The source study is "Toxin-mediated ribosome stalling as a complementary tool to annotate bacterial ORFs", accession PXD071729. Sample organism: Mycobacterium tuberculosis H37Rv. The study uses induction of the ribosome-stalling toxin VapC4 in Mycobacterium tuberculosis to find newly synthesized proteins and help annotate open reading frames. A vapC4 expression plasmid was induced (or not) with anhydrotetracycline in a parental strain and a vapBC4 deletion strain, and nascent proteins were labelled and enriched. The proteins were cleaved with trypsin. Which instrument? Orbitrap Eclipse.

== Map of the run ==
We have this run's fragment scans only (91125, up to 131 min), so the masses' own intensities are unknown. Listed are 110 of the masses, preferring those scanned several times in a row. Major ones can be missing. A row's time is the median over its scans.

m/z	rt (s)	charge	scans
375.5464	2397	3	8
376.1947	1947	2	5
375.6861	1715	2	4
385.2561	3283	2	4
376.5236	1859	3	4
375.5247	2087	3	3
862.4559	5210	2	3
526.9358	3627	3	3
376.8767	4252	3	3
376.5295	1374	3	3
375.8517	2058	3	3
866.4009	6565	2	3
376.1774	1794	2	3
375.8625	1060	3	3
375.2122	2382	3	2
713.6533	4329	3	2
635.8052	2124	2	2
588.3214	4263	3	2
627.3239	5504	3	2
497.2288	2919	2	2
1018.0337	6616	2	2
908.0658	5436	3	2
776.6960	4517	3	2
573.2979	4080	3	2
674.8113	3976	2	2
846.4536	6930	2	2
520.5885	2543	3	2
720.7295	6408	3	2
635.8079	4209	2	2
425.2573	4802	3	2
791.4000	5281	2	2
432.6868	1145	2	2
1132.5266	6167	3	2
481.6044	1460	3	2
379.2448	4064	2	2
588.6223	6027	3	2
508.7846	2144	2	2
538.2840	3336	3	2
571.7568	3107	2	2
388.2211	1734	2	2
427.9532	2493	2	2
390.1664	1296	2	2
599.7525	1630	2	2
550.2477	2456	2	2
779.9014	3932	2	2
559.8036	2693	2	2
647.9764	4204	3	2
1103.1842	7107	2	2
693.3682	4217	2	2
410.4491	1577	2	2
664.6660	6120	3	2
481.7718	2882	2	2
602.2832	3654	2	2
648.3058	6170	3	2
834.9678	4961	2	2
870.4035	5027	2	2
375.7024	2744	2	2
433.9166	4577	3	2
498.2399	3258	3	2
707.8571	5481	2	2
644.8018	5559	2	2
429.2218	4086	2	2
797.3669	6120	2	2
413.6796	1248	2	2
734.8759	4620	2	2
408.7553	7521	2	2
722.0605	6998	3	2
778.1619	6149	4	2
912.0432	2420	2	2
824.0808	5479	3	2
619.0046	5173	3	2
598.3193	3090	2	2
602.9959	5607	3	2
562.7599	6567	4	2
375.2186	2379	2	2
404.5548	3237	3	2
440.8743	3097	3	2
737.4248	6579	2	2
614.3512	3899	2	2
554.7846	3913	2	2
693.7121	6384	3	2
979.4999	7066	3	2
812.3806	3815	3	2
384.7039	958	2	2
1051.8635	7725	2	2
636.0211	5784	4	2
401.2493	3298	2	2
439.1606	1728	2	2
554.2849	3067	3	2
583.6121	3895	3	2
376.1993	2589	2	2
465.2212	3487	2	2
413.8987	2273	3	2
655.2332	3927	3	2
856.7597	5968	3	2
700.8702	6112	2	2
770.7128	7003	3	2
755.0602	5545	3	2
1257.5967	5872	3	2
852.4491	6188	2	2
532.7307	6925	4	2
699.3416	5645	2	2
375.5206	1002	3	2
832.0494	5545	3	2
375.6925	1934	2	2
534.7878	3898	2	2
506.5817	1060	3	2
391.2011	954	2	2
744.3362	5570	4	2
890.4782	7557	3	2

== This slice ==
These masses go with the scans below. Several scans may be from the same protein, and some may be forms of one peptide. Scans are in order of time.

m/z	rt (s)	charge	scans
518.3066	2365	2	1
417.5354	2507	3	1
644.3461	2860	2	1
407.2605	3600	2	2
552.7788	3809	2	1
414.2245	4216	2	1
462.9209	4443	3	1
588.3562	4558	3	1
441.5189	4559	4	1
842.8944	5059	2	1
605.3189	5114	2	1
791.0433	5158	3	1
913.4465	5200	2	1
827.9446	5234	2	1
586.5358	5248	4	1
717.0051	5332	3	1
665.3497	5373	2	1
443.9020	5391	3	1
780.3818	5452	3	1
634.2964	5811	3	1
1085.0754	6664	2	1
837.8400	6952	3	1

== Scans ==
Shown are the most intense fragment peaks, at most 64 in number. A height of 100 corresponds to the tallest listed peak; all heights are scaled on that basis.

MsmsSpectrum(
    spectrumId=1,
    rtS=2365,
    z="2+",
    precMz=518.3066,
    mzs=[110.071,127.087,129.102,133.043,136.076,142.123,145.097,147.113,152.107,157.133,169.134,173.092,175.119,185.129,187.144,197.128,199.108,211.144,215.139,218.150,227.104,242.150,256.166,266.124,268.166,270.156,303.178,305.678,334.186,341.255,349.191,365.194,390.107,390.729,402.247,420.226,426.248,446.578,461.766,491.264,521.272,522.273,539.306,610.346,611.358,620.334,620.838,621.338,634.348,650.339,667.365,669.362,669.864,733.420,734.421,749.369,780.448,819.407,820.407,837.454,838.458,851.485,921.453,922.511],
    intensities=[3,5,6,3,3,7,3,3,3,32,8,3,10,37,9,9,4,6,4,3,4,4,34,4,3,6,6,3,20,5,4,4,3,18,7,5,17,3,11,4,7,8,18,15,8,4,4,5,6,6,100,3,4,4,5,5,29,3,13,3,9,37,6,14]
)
Peptide: LAAIGAHVQR, 0.99
Protein: Acyl-AMP synthetase (fadD31, I6Y7V6)
Peak assignments:
- 110.071: imm(H)
- 157.133: a2
- 175.119: y1
- 185.129: b2
- 242.150: internal-AIG
- 256.166: b3
- 266.124: internal-GAH
- 303.178: y2
- 305.678: y5^2+
- 334.186: y6^2+
- 365.194: internal-HVQ
- 390.729: y7^2+
- 402.247: y3
- 426.248: y8^2+
- 461.766: y9^2+
- 539.306: y4
- 610.346: y5
- 650.339: y6-NH3
- 667.365: y6
- 780.448: y7
- 851.485: y8

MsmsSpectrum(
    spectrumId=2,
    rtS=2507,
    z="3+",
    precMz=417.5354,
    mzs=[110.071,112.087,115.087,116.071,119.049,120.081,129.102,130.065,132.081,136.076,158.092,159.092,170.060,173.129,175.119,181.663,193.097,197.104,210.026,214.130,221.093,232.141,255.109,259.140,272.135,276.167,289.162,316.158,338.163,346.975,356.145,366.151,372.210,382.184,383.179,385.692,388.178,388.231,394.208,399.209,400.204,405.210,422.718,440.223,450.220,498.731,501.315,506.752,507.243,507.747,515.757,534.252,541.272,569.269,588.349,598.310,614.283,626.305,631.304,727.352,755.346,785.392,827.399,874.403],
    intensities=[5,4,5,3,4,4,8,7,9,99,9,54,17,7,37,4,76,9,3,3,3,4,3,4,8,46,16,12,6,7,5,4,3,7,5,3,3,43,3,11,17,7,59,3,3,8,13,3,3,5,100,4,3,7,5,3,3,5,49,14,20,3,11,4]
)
Peptide: GYWGRPEETR, 0.99
Protein: Acyl-AMP synthetase (fadD31, I6Y7V6)
Peak assignments:
- 112.087: imm(R-NH3)
- 136.076: imm(Y)
- 158.092: y1-NH3
- 159.092: imm(W)
- 175.119: y1
- 193.097: a2
- 214.130: internal-GR
- 221.093: b2
- 259.140: y2-NH3
- 276.167: y2
- 316.158: y5^2+
- 356.145: internal-PEE
- 385.692: y6-NH3^2+
- 394.208: y6^2+
- 405.210: y3
- 422.718: y7^2+
- 440.223: internal-GRPE
- 506.752: y8-H2O^2+
- 507.243: y8-NH3^2+
- 515.757: y8^2+
- 534.252: y4
- 614.283: y5-NH3
- 631.304: y5
- 827.399: y7-NH3

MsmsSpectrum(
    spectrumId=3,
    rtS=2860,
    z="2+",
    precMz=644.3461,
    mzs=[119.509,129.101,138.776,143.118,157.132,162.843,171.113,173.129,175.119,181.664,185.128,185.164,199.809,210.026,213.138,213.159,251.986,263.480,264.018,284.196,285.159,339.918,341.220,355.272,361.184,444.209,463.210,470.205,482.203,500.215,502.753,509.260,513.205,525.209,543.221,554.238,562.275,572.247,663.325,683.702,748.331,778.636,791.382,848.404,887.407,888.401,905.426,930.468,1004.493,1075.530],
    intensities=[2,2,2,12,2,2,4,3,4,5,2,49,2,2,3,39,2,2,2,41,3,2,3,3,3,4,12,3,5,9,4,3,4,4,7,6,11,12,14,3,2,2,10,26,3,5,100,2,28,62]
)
Peptide: VIAVGGQTVQC[+57.0215]R, 0.99
Protein: Signal peptidase I (lepB, P9WKA1)
Peak assignments:
- 143.118: internal-AV-CO
- 157.132: internal-IA-CO
- 171.113: internal-AV
- 175.119: y1
- 185.128: internal-IA
- 185.164: a2
- 213.159: b2
- 284.196: b3
- 341.220: internal-IAVG
- 444.209: y8-H2O^2+
- 463.210: y3
- 502.753: y9^2+
- 562.275: y4
- 663.325: y5
- 791.382: y6
- 848.404: y7
- 887.407: y8-H2O
- 888.401: y8-NH3
- 905.426: y8
- 1004.493: y9
- 1075.530: y10

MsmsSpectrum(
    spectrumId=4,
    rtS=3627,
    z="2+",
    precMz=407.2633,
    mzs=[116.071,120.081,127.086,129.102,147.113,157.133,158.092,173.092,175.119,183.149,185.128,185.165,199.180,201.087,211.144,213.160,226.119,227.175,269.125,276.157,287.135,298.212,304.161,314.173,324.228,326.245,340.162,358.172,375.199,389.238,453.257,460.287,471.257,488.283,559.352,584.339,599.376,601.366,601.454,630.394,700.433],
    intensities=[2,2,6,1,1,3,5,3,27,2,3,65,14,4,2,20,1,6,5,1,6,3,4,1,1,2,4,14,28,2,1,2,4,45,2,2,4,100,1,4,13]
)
Peptide: LVIIAER, 0.98
Protein: Acyl-AMP synthetase (fadD31, I6Y7V6)
Peak assignments:
- 157.133: internal-IA-CO
- 158.092: y1-NH3
- 173.092: internal-AE-CO
- 175.119: y1
- 185.128: internal-IA
- 185.165: a2
- 199.180: internal-II-CO
- 201.087: internal-AE
- 213.160: b2
- 227.175: internal-II
- 287.135: y2-NH3
- 298.212: internal-IIA
- 304.161: y2
- 314.173: internal-IAE
- 326.245: b3
- 358.172: y3-NH3
- 375.199: y3
- 471.257: y4-NH3
- 488.283: y4
- 584.339: y5-NH3
- 601.366: y5
- 700.433: y6

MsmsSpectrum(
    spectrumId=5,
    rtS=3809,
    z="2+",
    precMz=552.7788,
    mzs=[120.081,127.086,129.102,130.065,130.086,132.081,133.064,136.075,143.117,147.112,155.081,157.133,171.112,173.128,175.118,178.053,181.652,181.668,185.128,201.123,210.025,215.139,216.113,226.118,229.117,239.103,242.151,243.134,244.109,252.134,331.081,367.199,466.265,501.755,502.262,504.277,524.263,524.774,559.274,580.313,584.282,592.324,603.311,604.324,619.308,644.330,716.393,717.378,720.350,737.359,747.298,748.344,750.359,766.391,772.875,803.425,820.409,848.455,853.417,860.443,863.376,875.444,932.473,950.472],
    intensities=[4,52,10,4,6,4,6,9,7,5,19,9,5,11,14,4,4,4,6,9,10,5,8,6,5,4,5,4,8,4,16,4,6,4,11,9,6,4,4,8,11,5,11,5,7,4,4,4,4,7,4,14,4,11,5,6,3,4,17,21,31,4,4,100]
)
Peptide: GPPSWNVGYK, 0.99
Protein: Signal peptidase I (lepB, P9WKA1)
Peak assignments:
- 127.086: a2
- 129.102: y1-H2O
- 130.086: y1-NH3
- 136.075: imm(Y)
- 147.112: y1
- 155.081: b2
- 252.134: b3
- 367.199: y3
- 466.265: y4
- 524.263: y9^2+
- 580.313: y5
- 584.282: internal-PSWNV
- 720.350: b7-H2O
- 766.391: y6
- 853.417: y7
- 932.473: y8-H2O
- 950.472: y8

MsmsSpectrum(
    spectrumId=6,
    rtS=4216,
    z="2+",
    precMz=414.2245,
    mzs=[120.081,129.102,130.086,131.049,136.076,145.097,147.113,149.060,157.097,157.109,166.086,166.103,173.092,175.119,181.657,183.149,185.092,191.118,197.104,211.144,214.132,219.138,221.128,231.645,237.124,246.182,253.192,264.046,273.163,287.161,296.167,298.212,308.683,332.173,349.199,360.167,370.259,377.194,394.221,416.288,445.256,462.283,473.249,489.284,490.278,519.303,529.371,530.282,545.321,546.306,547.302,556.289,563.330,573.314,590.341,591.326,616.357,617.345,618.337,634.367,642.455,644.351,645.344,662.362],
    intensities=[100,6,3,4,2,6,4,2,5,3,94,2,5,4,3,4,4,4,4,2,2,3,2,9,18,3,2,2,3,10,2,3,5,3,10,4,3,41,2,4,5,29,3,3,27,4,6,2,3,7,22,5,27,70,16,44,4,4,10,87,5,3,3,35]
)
Peptide: RGYITAF, 0.95
Protein: Acyl-AMP synthetase (fadD31, I6Y7V6)
Peak assignments:
- 120.081: imm(F)
- 136.076: imm(Y)
- 145.097: internal-TA-CO
- 166.086: y1
- 173.092: internal-TA
- 197.104: b2-NH3
- 214.132: b2
- 237.124: y2
- 287.161: b5-H2O^2+
- 296.167: b5^2+
- 349.199: a3
- 360.167: b3-NH3
- 377.194: b3
- 462.283: a4
- 473.249: b4-NH3
- 490.278: b4
- 563.330: a5
- 573.314: b5-H2O
- 591.326: b5
- 634.367: a6
- 644.351: b6-H2O
- 662.362: b6

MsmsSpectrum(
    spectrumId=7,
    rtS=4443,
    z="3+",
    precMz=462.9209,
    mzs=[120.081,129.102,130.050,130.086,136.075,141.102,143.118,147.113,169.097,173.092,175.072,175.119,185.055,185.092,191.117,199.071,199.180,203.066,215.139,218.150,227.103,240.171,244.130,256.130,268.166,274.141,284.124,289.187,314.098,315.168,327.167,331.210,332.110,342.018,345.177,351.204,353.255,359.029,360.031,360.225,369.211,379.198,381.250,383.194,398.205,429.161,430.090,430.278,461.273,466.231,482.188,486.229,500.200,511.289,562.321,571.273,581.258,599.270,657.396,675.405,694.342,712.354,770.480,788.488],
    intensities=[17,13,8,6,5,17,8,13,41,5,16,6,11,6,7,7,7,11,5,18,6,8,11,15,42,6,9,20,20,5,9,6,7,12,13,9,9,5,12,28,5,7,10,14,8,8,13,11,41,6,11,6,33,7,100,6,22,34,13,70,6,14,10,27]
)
Peptide: DSEPAVILTTAAAK, 0.99
Protein: Acyl-AMP synthetase (fadD31, I6Y7V6)
Peak assignments:
- 129.102: y1-H2O
- 130.086: y1-NH3
- 141.102: internal-PA-CO
- 147.113: y1
- 169.097: internal-PA
- 173.092: internal-TA
- 175.072: a2
- 185.055: b2-H2O
- 203.066: b2
- 215.139: internal-LT
- 218.150: y2
- 227.103: internal-EP
- 244.130: internal-TAA
- 256.130: internal-TTA-H2O
- 268.166: internal-PAV
- 274.141: internal-TTA
- 289.187: y3
- 314.098: b3-H2O
- 315.168: internal-TAAA
- 332.110: b3
- 345.177: internal-TTAA
- 360.225: y4
- 381.250: internal-PAVI
- 429.161: b4
- 461.273: y5
- 482.188: b5-H2O
- 500.200: b5
- 562.321: y6
- 571.273: a6
- 581.258: b6-H2O
- 599.270: b6
- 657.396: y7-H2O
- 675.405: y7
- 694.342: b7-H2O
- 712.354: b7
- 770.480: y8-H2O
- 788.488: y8

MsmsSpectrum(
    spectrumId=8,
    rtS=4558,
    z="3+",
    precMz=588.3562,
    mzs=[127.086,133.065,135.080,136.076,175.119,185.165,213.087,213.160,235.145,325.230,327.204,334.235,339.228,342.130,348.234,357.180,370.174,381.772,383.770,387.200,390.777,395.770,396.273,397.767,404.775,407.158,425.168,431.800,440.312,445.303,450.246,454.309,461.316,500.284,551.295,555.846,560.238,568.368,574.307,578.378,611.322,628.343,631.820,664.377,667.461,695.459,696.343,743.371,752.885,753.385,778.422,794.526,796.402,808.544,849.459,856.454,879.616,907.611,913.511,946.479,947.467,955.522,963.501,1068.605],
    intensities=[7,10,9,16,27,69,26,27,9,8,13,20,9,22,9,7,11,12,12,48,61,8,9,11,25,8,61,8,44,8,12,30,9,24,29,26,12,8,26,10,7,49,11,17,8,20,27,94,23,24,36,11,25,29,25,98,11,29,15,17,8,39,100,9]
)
Peptide: LRKPTVLVIDQIPDR, 0.99
Protein: Acyl-AMP synthetase (fadD31, I6Y7V6)
Peak assignments:
- 127.086: b2-NH3^2+
- 175.119: y1
- 339.228: b6-H2O^2+
- 348.234: b6^2+
- 357.180: internal-IDQ
- 370.174: y3-NH3
- 387.200: y3
- 395.770: b7-H2O^2+
- 404.775: b7^2+
- 445.303: b8-H2O^2+
- 454.309: b8^2+
- 500.284: y4
- 568.368: b10^2+
- 578.378: b5-H2O
- 611.322: y5-NH3
- 628.343: y5
- 667.461: a6
- 695.459: b6
- 743.371: y6
- 808.544: b7
- 856.454: y7
- 879.616: a8
- 907.611: b8
- 955.522: y8
- 1068.605: y9
Probably mixed in: VINANLTGAFR (2+, m/z 588.33): b2 213.160, b3 327.204, y4 450.246, y5 551.295, y6 664.377, y7 778.422, y8 849.459, y9 963.501

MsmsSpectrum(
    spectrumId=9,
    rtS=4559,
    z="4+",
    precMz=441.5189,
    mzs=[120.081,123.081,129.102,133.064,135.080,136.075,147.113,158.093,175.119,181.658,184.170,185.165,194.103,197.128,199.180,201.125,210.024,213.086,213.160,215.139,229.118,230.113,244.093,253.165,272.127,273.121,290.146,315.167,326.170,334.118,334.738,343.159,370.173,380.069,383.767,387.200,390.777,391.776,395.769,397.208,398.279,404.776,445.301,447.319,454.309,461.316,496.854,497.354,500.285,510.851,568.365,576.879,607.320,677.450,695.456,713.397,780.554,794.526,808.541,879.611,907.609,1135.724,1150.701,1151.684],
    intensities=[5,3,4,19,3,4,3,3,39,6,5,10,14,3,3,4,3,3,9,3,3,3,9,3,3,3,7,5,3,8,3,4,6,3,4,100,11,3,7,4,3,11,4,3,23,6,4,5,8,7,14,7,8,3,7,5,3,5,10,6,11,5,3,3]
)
Same neutral mass as scan 8, in a different charge state and at about the same time. The peaks in common include that scan's b7, b7^2+, b8, b8^2+, b10^2+, y1, y3 and y4.
Peptide: LRKPTVLVIDQIPDR, 0.99
Protein: Acyl-AMP synthetase (fadD31, I6Y7V6)
Peak assignments:
- 158.093: y1-NH3
- 175.119: y1
- 185.165: internal-VL-CO
- 194.103: y3^2+
- 201.125: internal-TV
- 213.086: internal-PD
- 213.160: internal-VL
- 229.118: internal-ID
- 244.093: internal-DQ
- 253.165: b2-NH3
- 273.121: y2-NH3
- 290.146: y2
- 326.170: internal-IPD
- 370.173: y3-NH3
- 387.200: y3
- 395.769: b7-H2O^2+
- 404.776: b7^2+
- 445.301: b8-H2O^2+
- 454.309: b8^2+
- 500.285: y4
- 510.851: b9^2+
- 568.365: b10^2+
- 677.450: b6-H2O
- 695.456: b6
- 808.541: b7
- 879.611: a8
- 907.609: b8
- 1135.724: b10

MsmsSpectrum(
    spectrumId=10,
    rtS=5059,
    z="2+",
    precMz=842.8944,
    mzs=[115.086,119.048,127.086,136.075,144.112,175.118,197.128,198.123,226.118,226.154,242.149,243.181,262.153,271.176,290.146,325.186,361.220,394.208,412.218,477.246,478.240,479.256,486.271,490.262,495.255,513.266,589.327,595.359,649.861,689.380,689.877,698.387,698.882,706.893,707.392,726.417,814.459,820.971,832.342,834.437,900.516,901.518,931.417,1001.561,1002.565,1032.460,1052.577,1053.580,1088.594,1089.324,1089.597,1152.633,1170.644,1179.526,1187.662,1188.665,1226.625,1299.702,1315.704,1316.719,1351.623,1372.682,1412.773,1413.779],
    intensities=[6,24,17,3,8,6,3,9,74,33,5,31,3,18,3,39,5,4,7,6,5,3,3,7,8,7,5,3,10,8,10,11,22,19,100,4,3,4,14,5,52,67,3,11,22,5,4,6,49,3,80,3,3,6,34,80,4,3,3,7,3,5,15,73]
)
Peptide: GYITAFTVPASDGDDR, 0.90
Protein: Acyl-AMP synthetase (fadD31, I6Y7V6)
Peak assignments:
- 136.075: imm(Y)
- 175.118: y1
- 290.146: y2
- 832.342: y8
- 931.417: y9
- 1032.460: y10
- 1179.526: y11
- 1351.623: y13

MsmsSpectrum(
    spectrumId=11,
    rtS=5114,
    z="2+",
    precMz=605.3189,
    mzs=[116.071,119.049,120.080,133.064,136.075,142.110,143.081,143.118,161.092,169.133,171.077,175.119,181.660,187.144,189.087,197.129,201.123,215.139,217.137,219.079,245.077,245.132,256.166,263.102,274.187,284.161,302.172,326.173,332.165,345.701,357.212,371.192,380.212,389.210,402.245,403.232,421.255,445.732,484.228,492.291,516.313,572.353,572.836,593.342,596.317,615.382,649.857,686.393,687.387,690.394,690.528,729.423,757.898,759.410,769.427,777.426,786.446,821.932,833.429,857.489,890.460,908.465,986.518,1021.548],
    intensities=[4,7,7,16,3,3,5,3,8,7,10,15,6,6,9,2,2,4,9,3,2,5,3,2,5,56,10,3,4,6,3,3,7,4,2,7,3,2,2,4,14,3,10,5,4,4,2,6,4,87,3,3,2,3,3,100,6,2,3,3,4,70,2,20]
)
Peptide: STLMSPTAFVR, 0.99
Protein: Acyl-AMP synthetase (fadD31, I6Y7V6)
Peak assignments:
- 120.080: imm(F)
- 161.092: a2
- 171.077: b2-H2O
- 175.119: y1
- 187.144: internal-TL-CO
- 189.087: b2
- 197.129: internal-TL-H2O
- 215.139: internal-TL
- 217.137: internal-LM-CO
- 219.079: internal-MS
- 245.132: internal-LM
- 274.187: y2
- 284.161: b3-H2O
- 302.172: b3
- 332.165: internal-LMS
- 345.701: y6^2+
- 380.212: y7-H2O^2+
- 421.255: y3
- 445.732: y8-H2O^2+
- 492.291: y4
- 593.342: y5
- 596.317: precursor-H2O^2+
- 690.394: y6
- 759.410: y7-H2O
- 777.426: y7
- 890.460: y8-H2O
- 908.465: y8
- 1021.548: y9

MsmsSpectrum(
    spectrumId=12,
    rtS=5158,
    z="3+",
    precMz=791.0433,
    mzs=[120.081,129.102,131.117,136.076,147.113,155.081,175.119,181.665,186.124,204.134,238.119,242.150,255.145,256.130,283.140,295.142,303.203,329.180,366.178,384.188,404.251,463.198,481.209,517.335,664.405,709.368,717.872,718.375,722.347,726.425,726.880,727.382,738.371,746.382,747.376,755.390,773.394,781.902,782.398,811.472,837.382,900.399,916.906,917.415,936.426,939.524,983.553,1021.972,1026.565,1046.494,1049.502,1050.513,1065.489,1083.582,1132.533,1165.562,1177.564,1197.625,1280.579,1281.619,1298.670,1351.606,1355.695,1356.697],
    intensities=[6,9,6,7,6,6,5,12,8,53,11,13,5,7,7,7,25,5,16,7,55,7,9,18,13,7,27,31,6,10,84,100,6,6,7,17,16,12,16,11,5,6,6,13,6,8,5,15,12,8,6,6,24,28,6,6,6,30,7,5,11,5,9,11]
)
Peptide: LQSPLAEGSHADGSAIDDTW[+31.9898]LR, 0.35
Protein: Acyl-AMP synthetase (fadD31, I6Y7V6), if the peptide is right
Peak assignments:
- 175.119: y1
- 242.150: b2
- 329.180: b3
- 722.347: y5
- 837.382: y6
- 916.906: y17^2+
- 1021.972: y19^2+
- 1065.489: y20^2+
- 1165.562: y10
- 1280.579: y11
- 1351.606: y12

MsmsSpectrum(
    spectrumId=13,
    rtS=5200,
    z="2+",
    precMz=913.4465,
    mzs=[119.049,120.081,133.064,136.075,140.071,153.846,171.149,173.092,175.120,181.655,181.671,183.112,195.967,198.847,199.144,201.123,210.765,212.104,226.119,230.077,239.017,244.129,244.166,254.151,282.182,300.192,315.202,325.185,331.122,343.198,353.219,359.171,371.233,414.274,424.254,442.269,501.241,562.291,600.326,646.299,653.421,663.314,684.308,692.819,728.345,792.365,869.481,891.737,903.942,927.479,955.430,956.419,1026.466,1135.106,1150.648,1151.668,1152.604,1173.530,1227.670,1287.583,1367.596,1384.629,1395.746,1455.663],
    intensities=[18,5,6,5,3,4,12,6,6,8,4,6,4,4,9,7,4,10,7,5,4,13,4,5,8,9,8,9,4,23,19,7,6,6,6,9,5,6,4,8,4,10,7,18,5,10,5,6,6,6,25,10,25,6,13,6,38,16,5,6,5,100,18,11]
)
Peptide: VVTAAPNFAYEW[+31.9898]AAQR, 0.85
Protein: Acyl-AMP synthetase (fadD31, I6Y7V6)
Peak assignments:
- 120.081: imm(F)
- 136.075: imm(Y)
- 171.149: a2
- 173.092: internal-TA
- 175.120: y1
- 183.112: internal-VT-H2O
- 199.144: b2
- 201.123: internal-VT
- 212.104: internal-PN
- 226.119: internal-TAA-H2O
- 244.129: internal-TAA
- 282.182: b3-H2O
- 300.192: b3
- 343.198: internal-VTAA
- 353.219: b4-H2O
- 359.171: internal-PNF
- 371.233: b4
- 414.274: a5
- 424.254: b5-H2O
- 442.269: b5
- 646.299: y5-NH3
- 663.314: y5
- 684.308: y11-NH3^2+
- 692.819: y11^2+
- 728.345: y12^2+
- 792.365: y6
- 955.430: y7
- 1026.466: y8
- 1173.530: y9
- 1287.583: y10
- 1367.596: y11-NH3
- 1384.629: y11
- 1455.663: y12

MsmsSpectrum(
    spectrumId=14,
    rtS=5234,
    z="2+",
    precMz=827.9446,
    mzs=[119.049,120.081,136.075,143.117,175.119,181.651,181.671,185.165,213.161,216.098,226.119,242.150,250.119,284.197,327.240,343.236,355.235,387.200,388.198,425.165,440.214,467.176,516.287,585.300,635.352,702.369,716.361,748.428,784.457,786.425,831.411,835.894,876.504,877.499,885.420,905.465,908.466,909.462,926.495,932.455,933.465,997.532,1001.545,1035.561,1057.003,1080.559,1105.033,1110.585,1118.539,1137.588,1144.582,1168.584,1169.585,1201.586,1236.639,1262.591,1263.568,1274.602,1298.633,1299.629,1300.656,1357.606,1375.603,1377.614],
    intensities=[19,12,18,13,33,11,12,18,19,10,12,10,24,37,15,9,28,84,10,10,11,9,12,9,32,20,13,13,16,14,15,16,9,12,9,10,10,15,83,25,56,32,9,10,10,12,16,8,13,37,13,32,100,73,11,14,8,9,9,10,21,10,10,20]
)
Peptide: VLAAVGM[+15.9949]APITLDPDR, 0.99
Protein: Arginine biosynthesis bifunctional protein ArgJ (argJ, P9WPZ3)
Peak assignments:
- 175.119: y1
- 185.165: a2
- 213.161: b2
- 242.150: internal-AAV
- 284.197: b3
- 327.240: a4
- 355.235: b4
- 387.200: y3
- 716.361: y6
- 909.462: y8-NH3
- 926.495: y8
- 997.532: y9
- 1137.588: y11-CH4SO
- 1144.582: y10
- 1201.586: y11
- 1300.656: y12
Probably mixed in: NYDGSWTEWGNAVR (2+, m/z 827.87): y5 516.287, y6 702.369, y7 831.411, y8 932.455, y9 1118.539, y11 1262.591, y12 1377.614

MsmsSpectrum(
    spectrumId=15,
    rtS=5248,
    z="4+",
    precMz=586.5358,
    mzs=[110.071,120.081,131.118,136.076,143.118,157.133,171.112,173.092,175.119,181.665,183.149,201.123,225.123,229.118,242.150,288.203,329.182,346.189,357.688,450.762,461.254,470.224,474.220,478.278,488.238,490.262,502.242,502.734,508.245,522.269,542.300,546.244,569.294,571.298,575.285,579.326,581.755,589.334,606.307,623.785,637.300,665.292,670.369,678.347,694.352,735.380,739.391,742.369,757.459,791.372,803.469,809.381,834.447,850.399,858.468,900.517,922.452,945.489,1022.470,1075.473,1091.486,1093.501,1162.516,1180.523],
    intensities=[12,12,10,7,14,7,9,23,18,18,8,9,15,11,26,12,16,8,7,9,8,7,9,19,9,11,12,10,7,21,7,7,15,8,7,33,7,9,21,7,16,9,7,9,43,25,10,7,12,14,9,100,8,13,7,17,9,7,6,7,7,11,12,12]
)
Peptide: LQSPLAEGSHADGSAIDDTW[+3.9949]LR, 0.40
Protein: Acyl-AMP synthetase (fadD31, I6Y7V6), if the peptide is right
Peak assignments:
- 110.071: imm(H)
- 175.119: y1
- 201.123: internal-ID-CO
- 225.123: b2-NH3
- 229.118: internal-ID
- 242.150: b2
- 288.203: y2
- 329.182: b3
- 461.254: y3-NH3
- 478.278: y3
- 502.242: b10-NH3^2+
- 579.326: y4
- 623.785: b13-NH3^2+
- 694.352: y5
- 739.391: b7
- 791.372: y6-H2O
- 809.381: y6

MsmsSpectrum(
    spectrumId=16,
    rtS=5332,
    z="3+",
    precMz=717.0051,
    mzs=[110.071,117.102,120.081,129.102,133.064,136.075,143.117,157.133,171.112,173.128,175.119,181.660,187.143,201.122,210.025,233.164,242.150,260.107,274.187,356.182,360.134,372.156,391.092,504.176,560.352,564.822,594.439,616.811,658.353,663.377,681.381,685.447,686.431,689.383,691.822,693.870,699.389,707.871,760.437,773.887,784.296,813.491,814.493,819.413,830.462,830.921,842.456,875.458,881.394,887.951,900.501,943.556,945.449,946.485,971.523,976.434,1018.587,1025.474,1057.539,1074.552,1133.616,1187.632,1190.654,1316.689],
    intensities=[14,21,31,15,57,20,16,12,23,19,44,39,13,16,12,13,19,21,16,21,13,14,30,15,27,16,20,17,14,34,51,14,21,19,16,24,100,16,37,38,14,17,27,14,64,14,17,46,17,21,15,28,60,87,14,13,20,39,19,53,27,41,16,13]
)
Peptide: VC[+57.0215]DDLC[+57.0215]AQLQADAEGVTKR, 0.99
Protein: Arginine biosynthesis bifunctional protein ArgJ (argJ, P9WPZ3)
Peak assignments:
- 175.119: y1
- 260.107: b2
- 360.134: internal-C[+57.0215]AQ
- 391.092: internal-C[+57.0215]DD
- 504.176: internal-C[+57.0215]DDL
- 560.352: y5
- 658.353: y12^2+
- 693.870: y13^2+
- 760.437: y7
- 773.887: y14^2+
- 875.458: y8
- 887.951: y16^2+
- 945.449: y17^2+
- 946.485: y9
- 1025.474: y18^2+
- 1057.539: y10-NH3
- 1074.552: y10
- 1187.632: y11

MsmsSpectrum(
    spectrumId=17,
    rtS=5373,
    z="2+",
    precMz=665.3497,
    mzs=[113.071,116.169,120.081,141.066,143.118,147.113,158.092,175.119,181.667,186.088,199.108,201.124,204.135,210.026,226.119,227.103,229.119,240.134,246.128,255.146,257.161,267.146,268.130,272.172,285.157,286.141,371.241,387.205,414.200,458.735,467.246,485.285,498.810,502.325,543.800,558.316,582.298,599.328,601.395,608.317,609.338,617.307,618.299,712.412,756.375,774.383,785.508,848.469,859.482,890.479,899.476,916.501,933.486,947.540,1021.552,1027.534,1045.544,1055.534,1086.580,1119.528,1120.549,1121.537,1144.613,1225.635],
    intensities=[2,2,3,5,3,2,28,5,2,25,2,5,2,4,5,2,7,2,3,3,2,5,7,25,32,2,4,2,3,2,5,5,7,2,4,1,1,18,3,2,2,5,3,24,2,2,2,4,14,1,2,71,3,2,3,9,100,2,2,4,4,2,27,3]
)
Peptide: NAVEGFLNNVPR, 0.99
Protein: Acyl-AMP synthetase (fadD31, I6Y7V6)
Peak assignments:
- 120.081: imm(F)
- 158.092: a2
- 175.119: y1
- 186.088: b2
- 201.124: internal-VE-CO
- 229.119: internal-VE
- 255.146: y2-NH3
- 257.161: a3
- 267.146: b3-H2O
- 268.130: b3-NH3
- 272.172: y2
- 285.157: b3
- 286.141: internal-VEG
- 371.241: y3
- 414.200: b4
- 485.285: y4
- 582.298: y5-NH3
- 599.328: y5
- 712.412: y6
- 859.482: y7
- 899.476: y8-NH3
- 916.501: y8
- 1027.534: y9-H2O
- 1045.544: y9
- 1144.613: y10

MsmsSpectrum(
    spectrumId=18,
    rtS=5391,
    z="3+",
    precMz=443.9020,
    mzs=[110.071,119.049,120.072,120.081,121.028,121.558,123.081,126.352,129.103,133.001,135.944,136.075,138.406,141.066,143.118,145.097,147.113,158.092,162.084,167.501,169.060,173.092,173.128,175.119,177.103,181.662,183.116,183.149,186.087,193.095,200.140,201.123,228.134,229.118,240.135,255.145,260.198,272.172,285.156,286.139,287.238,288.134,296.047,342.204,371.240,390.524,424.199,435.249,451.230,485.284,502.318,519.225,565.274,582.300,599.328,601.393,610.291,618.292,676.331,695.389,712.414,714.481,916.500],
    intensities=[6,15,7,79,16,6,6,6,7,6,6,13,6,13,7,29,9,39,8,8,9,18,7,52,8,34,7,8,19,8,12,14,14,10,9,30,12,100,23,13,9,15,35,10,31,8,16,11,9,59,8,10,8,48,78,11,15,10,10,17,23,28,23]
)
The same neutral mass as scan 17, in a different charge state and at about the same time. Shared peaks include that scan's b3, y1, y2, y3, y4, y5, y6 and y8.
Peptide: NAVEGFLNNVPR, 0.99
Protein: Acyl-AMP synthetase (fadD31, I6Y7V6)
Peak assignments:
- 120.081: imm(F)
- 158.092: a2
- 169.060: b2-NH3
- 175.119: y1
- 186.087: b2
- 200.140: internal-LN-CO
- 201.123: internal-VE-CO
- 228.134: internal-LN
- 229.118: internal-VE
- 255.145: y2-NH3
- 272.172: y2
- 285.156: b3
- 286.139: internal-VEG
- 371.240: y3
- 485.284: y4
- 582.300: y5-NH3
- 599.328: y5
- 618.292: b6
- 695.389: y6-NH3
- 712.414: y6
- 916.500: y8

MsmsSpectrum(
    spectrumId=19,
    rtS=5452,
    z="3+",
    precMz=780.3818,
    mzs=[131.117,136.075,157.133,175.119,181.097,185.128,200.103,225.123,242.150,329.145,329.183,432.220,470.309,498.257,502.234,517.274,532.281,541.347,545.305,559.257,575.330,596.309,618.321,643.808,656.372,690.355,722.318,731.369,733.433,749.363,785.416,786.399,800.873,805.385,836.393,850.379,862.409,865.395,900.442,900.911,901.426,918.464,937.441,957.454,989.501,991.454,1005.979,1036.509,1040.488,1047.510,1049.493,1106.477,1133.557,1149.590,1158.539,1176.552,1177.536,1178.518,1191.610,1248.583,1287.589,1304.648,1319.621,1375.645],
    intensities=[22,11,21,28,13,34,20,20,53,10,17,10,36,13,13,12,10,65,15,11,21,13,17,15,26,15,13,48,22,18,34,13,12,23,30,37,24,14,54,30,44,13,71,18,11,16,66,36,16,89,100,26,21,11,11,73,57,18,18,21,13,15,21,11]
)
Peptide: LQSPLAEGSHADGSAIDDTWLR, 0.99
Protein: Acyl-AMP synthetase (fadD31, I6Y7V6)
Peak assignments:
- 175.119: y1
- 225.123: b2-NH3
- 242.150: b2
- 329.183: b3
- 575.330: y4
- 690.355: y5
- 800.873: y15^2+
- 805.385: y6
- 865.395: y16^2+
- 900.911: y17^2+
- 918.464: y7
- 957.454: y18^2+
- 989.501: y8
- 1005.979: y19^2+
- 1040.488: y20-H2O^2+
- 1049.493: y20^2+
- 1133.557: y10
- 1248.583: y11
- 1319.621: y12
Probably mixed in: M[+15.9949]PSAVGYQPTLADEMGELQER (3+, m/z 780.03): y3 432.220, b5 502.234, y4 545.305, b6 559.257, b7 722.318, y6 731.369, b8 850.379, y7 862.409, y8 991.454, y9 1106.477

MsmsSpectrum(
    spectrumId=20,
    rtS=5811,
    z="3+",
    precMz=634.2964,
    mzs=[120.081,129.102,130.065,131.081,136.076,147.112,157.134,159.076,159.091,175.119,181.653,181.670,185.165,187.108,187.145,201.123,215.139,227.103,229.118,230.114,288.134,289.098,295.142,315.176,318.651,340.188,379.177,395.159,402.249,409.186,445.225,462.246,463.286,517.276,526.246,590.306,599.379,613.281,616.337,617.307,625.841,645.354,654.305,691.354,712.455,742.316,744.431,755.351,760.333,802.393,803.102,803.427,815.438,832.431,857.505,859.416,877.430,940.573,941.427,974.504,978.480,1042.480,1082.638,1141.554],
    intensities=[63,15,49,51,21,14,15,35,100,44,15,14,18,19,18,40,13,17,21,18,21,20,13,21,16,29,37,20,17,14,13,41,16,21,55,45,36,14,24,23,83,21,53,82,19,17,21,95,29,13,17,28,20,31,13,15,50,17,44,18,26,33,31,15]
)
Peptide: SAAGC[+57.0215]ALEVTWTQFGM[+15.9949]R, 0.99
Protein: Acyl-AMP synthetase (fadD31, I6Y7V6)
Peak assignments:
- 120.081: imm(F)
- 131.081: a2
- 159.076: b2
- 159.091: imm(W)
- 175.119: y1
- 230.114: b3
- 289.098: internal-AGC[+57.0215]
- 315.176: y3-CH4SO
- 379.177: y3
- 462.246: y4-CH4SO
- 526.246: y4
- 590.306: y5-CH4SO
- 613.281: b7-H2O
- 654.305: y5
- 691.354: y6-CH4SO
- 742.316: b8-H2O
- 755.351: y6
- 760.333: b8
- 877.430: y7-CH4SO
- 941.427: y7
- 978.480: y8-CH4SO
- 1042.480: y8
- 1141.554: y9

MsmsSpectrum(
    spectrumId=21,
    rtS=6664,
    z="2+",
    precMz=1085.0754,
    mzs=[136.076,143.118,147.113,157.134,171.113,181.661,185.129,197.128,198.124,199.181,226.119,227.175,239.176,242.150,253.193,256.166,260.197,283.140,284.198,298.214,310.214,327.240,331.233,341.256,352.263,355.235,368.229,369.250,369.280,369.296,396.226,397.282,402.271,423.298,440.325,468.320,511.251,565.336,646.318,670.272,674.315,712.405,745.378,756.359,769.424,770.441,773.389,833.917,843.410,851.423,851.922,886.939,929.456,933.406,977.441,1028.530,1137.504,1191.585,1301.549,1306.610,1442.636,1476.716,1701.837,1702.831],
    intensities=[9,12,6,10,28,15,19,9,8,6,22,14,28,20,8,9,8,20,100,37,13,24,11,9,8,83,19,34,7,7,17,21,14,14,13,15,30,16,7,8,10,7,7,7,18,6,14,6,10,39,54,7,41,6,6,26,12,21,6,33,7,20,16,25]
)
Peptide: VAILAPQGIDYVC[+57.0215]GFYAAIK, 0.99
Protein: Acyl-AMP synthetase (fadD31, I6Y7V6)
Peak assignments:
- 136.076: imm(Y)
- 143.118: a2
- 147.113: y1
- 157.134: internal-AI-CO
- 171.113: b2
- 185.129: internal-AI
- 198.124: internal-PQ-CO
- 199.181: internal-IL-CO
- 226.119: internal-PQ
- 227.175: internal-IL
- 256.166: internal-AAI
- 260.197: y2
- 283.140: internal-PQG
- 284.198: b3
- 298.214: internal-AIL
- 331.233: y3
- 369.250: internal-AILA
- 396.226: internal-PQGI
- 397.282: b4
- 402.271: y4
- 440.325: a5
- 468.320: b5
- 511.251: internal-PQGID
- 565.336: y5
- 674.315: internal-PQGIDY
- 712.405: y6
- 769.424: y7
- 851.423: y15^2+
- 851.922: y15^2+ 13C
- 886.939: y16^2+
- 929.456: y8
- 1028.530: y9
- 1191.585: y10
- 1306.610: y11
- 1476.716: y13
- 1701.837: y15
- 1702.831: y15 13C

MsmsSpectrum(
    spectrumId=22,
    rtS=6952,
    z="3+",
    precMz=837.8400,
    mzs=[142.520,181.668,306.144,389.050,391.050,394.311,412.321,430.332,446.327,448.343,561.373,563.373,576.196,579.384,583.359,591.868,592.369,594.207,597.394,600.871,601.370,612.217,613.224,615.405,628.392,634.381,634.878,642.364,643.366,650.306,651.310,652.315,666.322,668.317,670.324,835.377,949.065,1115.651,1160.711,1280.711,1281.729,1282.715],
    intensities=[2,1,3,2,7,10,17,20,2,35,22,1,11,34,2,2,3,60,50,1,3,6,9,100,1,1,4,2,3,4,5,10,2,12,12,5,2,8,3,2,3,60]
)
Peptide: not identified

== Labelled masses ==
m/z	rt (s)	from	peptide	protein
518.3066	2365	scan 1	LAAIGAHVQR	fadD31
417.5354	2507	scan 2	GYWGRPEETR	fadD31
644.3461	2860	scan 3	VIAVGGQTVQC[+57.0215]R	lepB
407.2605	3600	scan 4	LVIIAER	fadD31
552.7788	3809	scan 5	GPPSWNVGYK	lepB
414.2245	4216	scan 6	RGYITAF	fadD31
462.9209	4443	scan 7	DSEPAVILTTAAAK	fadD31
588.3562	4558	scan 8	LRKPTVLVIDQIPDR	fadD31
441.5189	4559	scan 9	LRKPTVLVIDQIPDR	fadD31
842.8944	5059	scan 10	GYITAFTVPASDGDDR	fadD31
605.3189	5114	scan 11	STLMSPTAFVR	fadD31
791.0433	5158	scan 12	LQSPLAEGSHADGSAIDDTW[+31.9898]LR (only a guess)	fadD31, if the peptide is right
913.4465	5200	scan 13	VVTAAPNFAYEW[+31.9898]AAQR	fadD31
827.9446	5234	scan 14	VLAAVGM[+15.9949]APITLDPDR	argJ
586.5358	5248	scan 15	LQSPLAEGSHADGSAIDDTW[+3.9949]LR (only a guess)	fadD31, if the peptide is right
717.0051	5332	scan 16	VC[+57.0215]DDLC[+57.0215]AQLQADAEGVTKR	argJ
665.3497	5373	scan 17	NAVEGFLNNVPR	fadD31
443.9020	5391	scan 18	NAVEGFLNNVPR	fadD31
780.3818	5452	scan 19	LQSPLAEGSHADGSAIDDTWLR	fadD31
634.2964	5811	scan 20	SAAGC[+57.0215]ALEVTWTQFGM[+15.9949]R	fadD31
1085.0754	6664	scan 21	VAILAPQGIDYVC[+57.0215]GFYAAIK	fadD31
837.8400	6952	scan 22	unlabelled	-

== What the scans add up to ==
- Scans 1, 2, 4, 6, 7, 8, 9, 10, 11, 13, 17, 18, 19, 20 and 21: 13 peptides of Acyl-AMP synthetase (fadD31, I6Y7V6). These scans cover residues 61-87, 95-114, 140-180, 263-273, 291-306, 446-455, 462-483, 530-546 and 550-556 of its 620 residues. Scans 12 and 15 may belong here too.
- Scans 3 and 5: 2 peptides of Signal peptidase I (lepB, P9WKA1). These scans cover residues 134-143 and 176-187 of its 294 residues.
- Scans 14 and 16: 2 peptides of Arginine biosynthesis bifunctional protein ArgJ (argJ, P9WPZ3). These scans cover residues 267-285 and 326-341 of its 404 residues.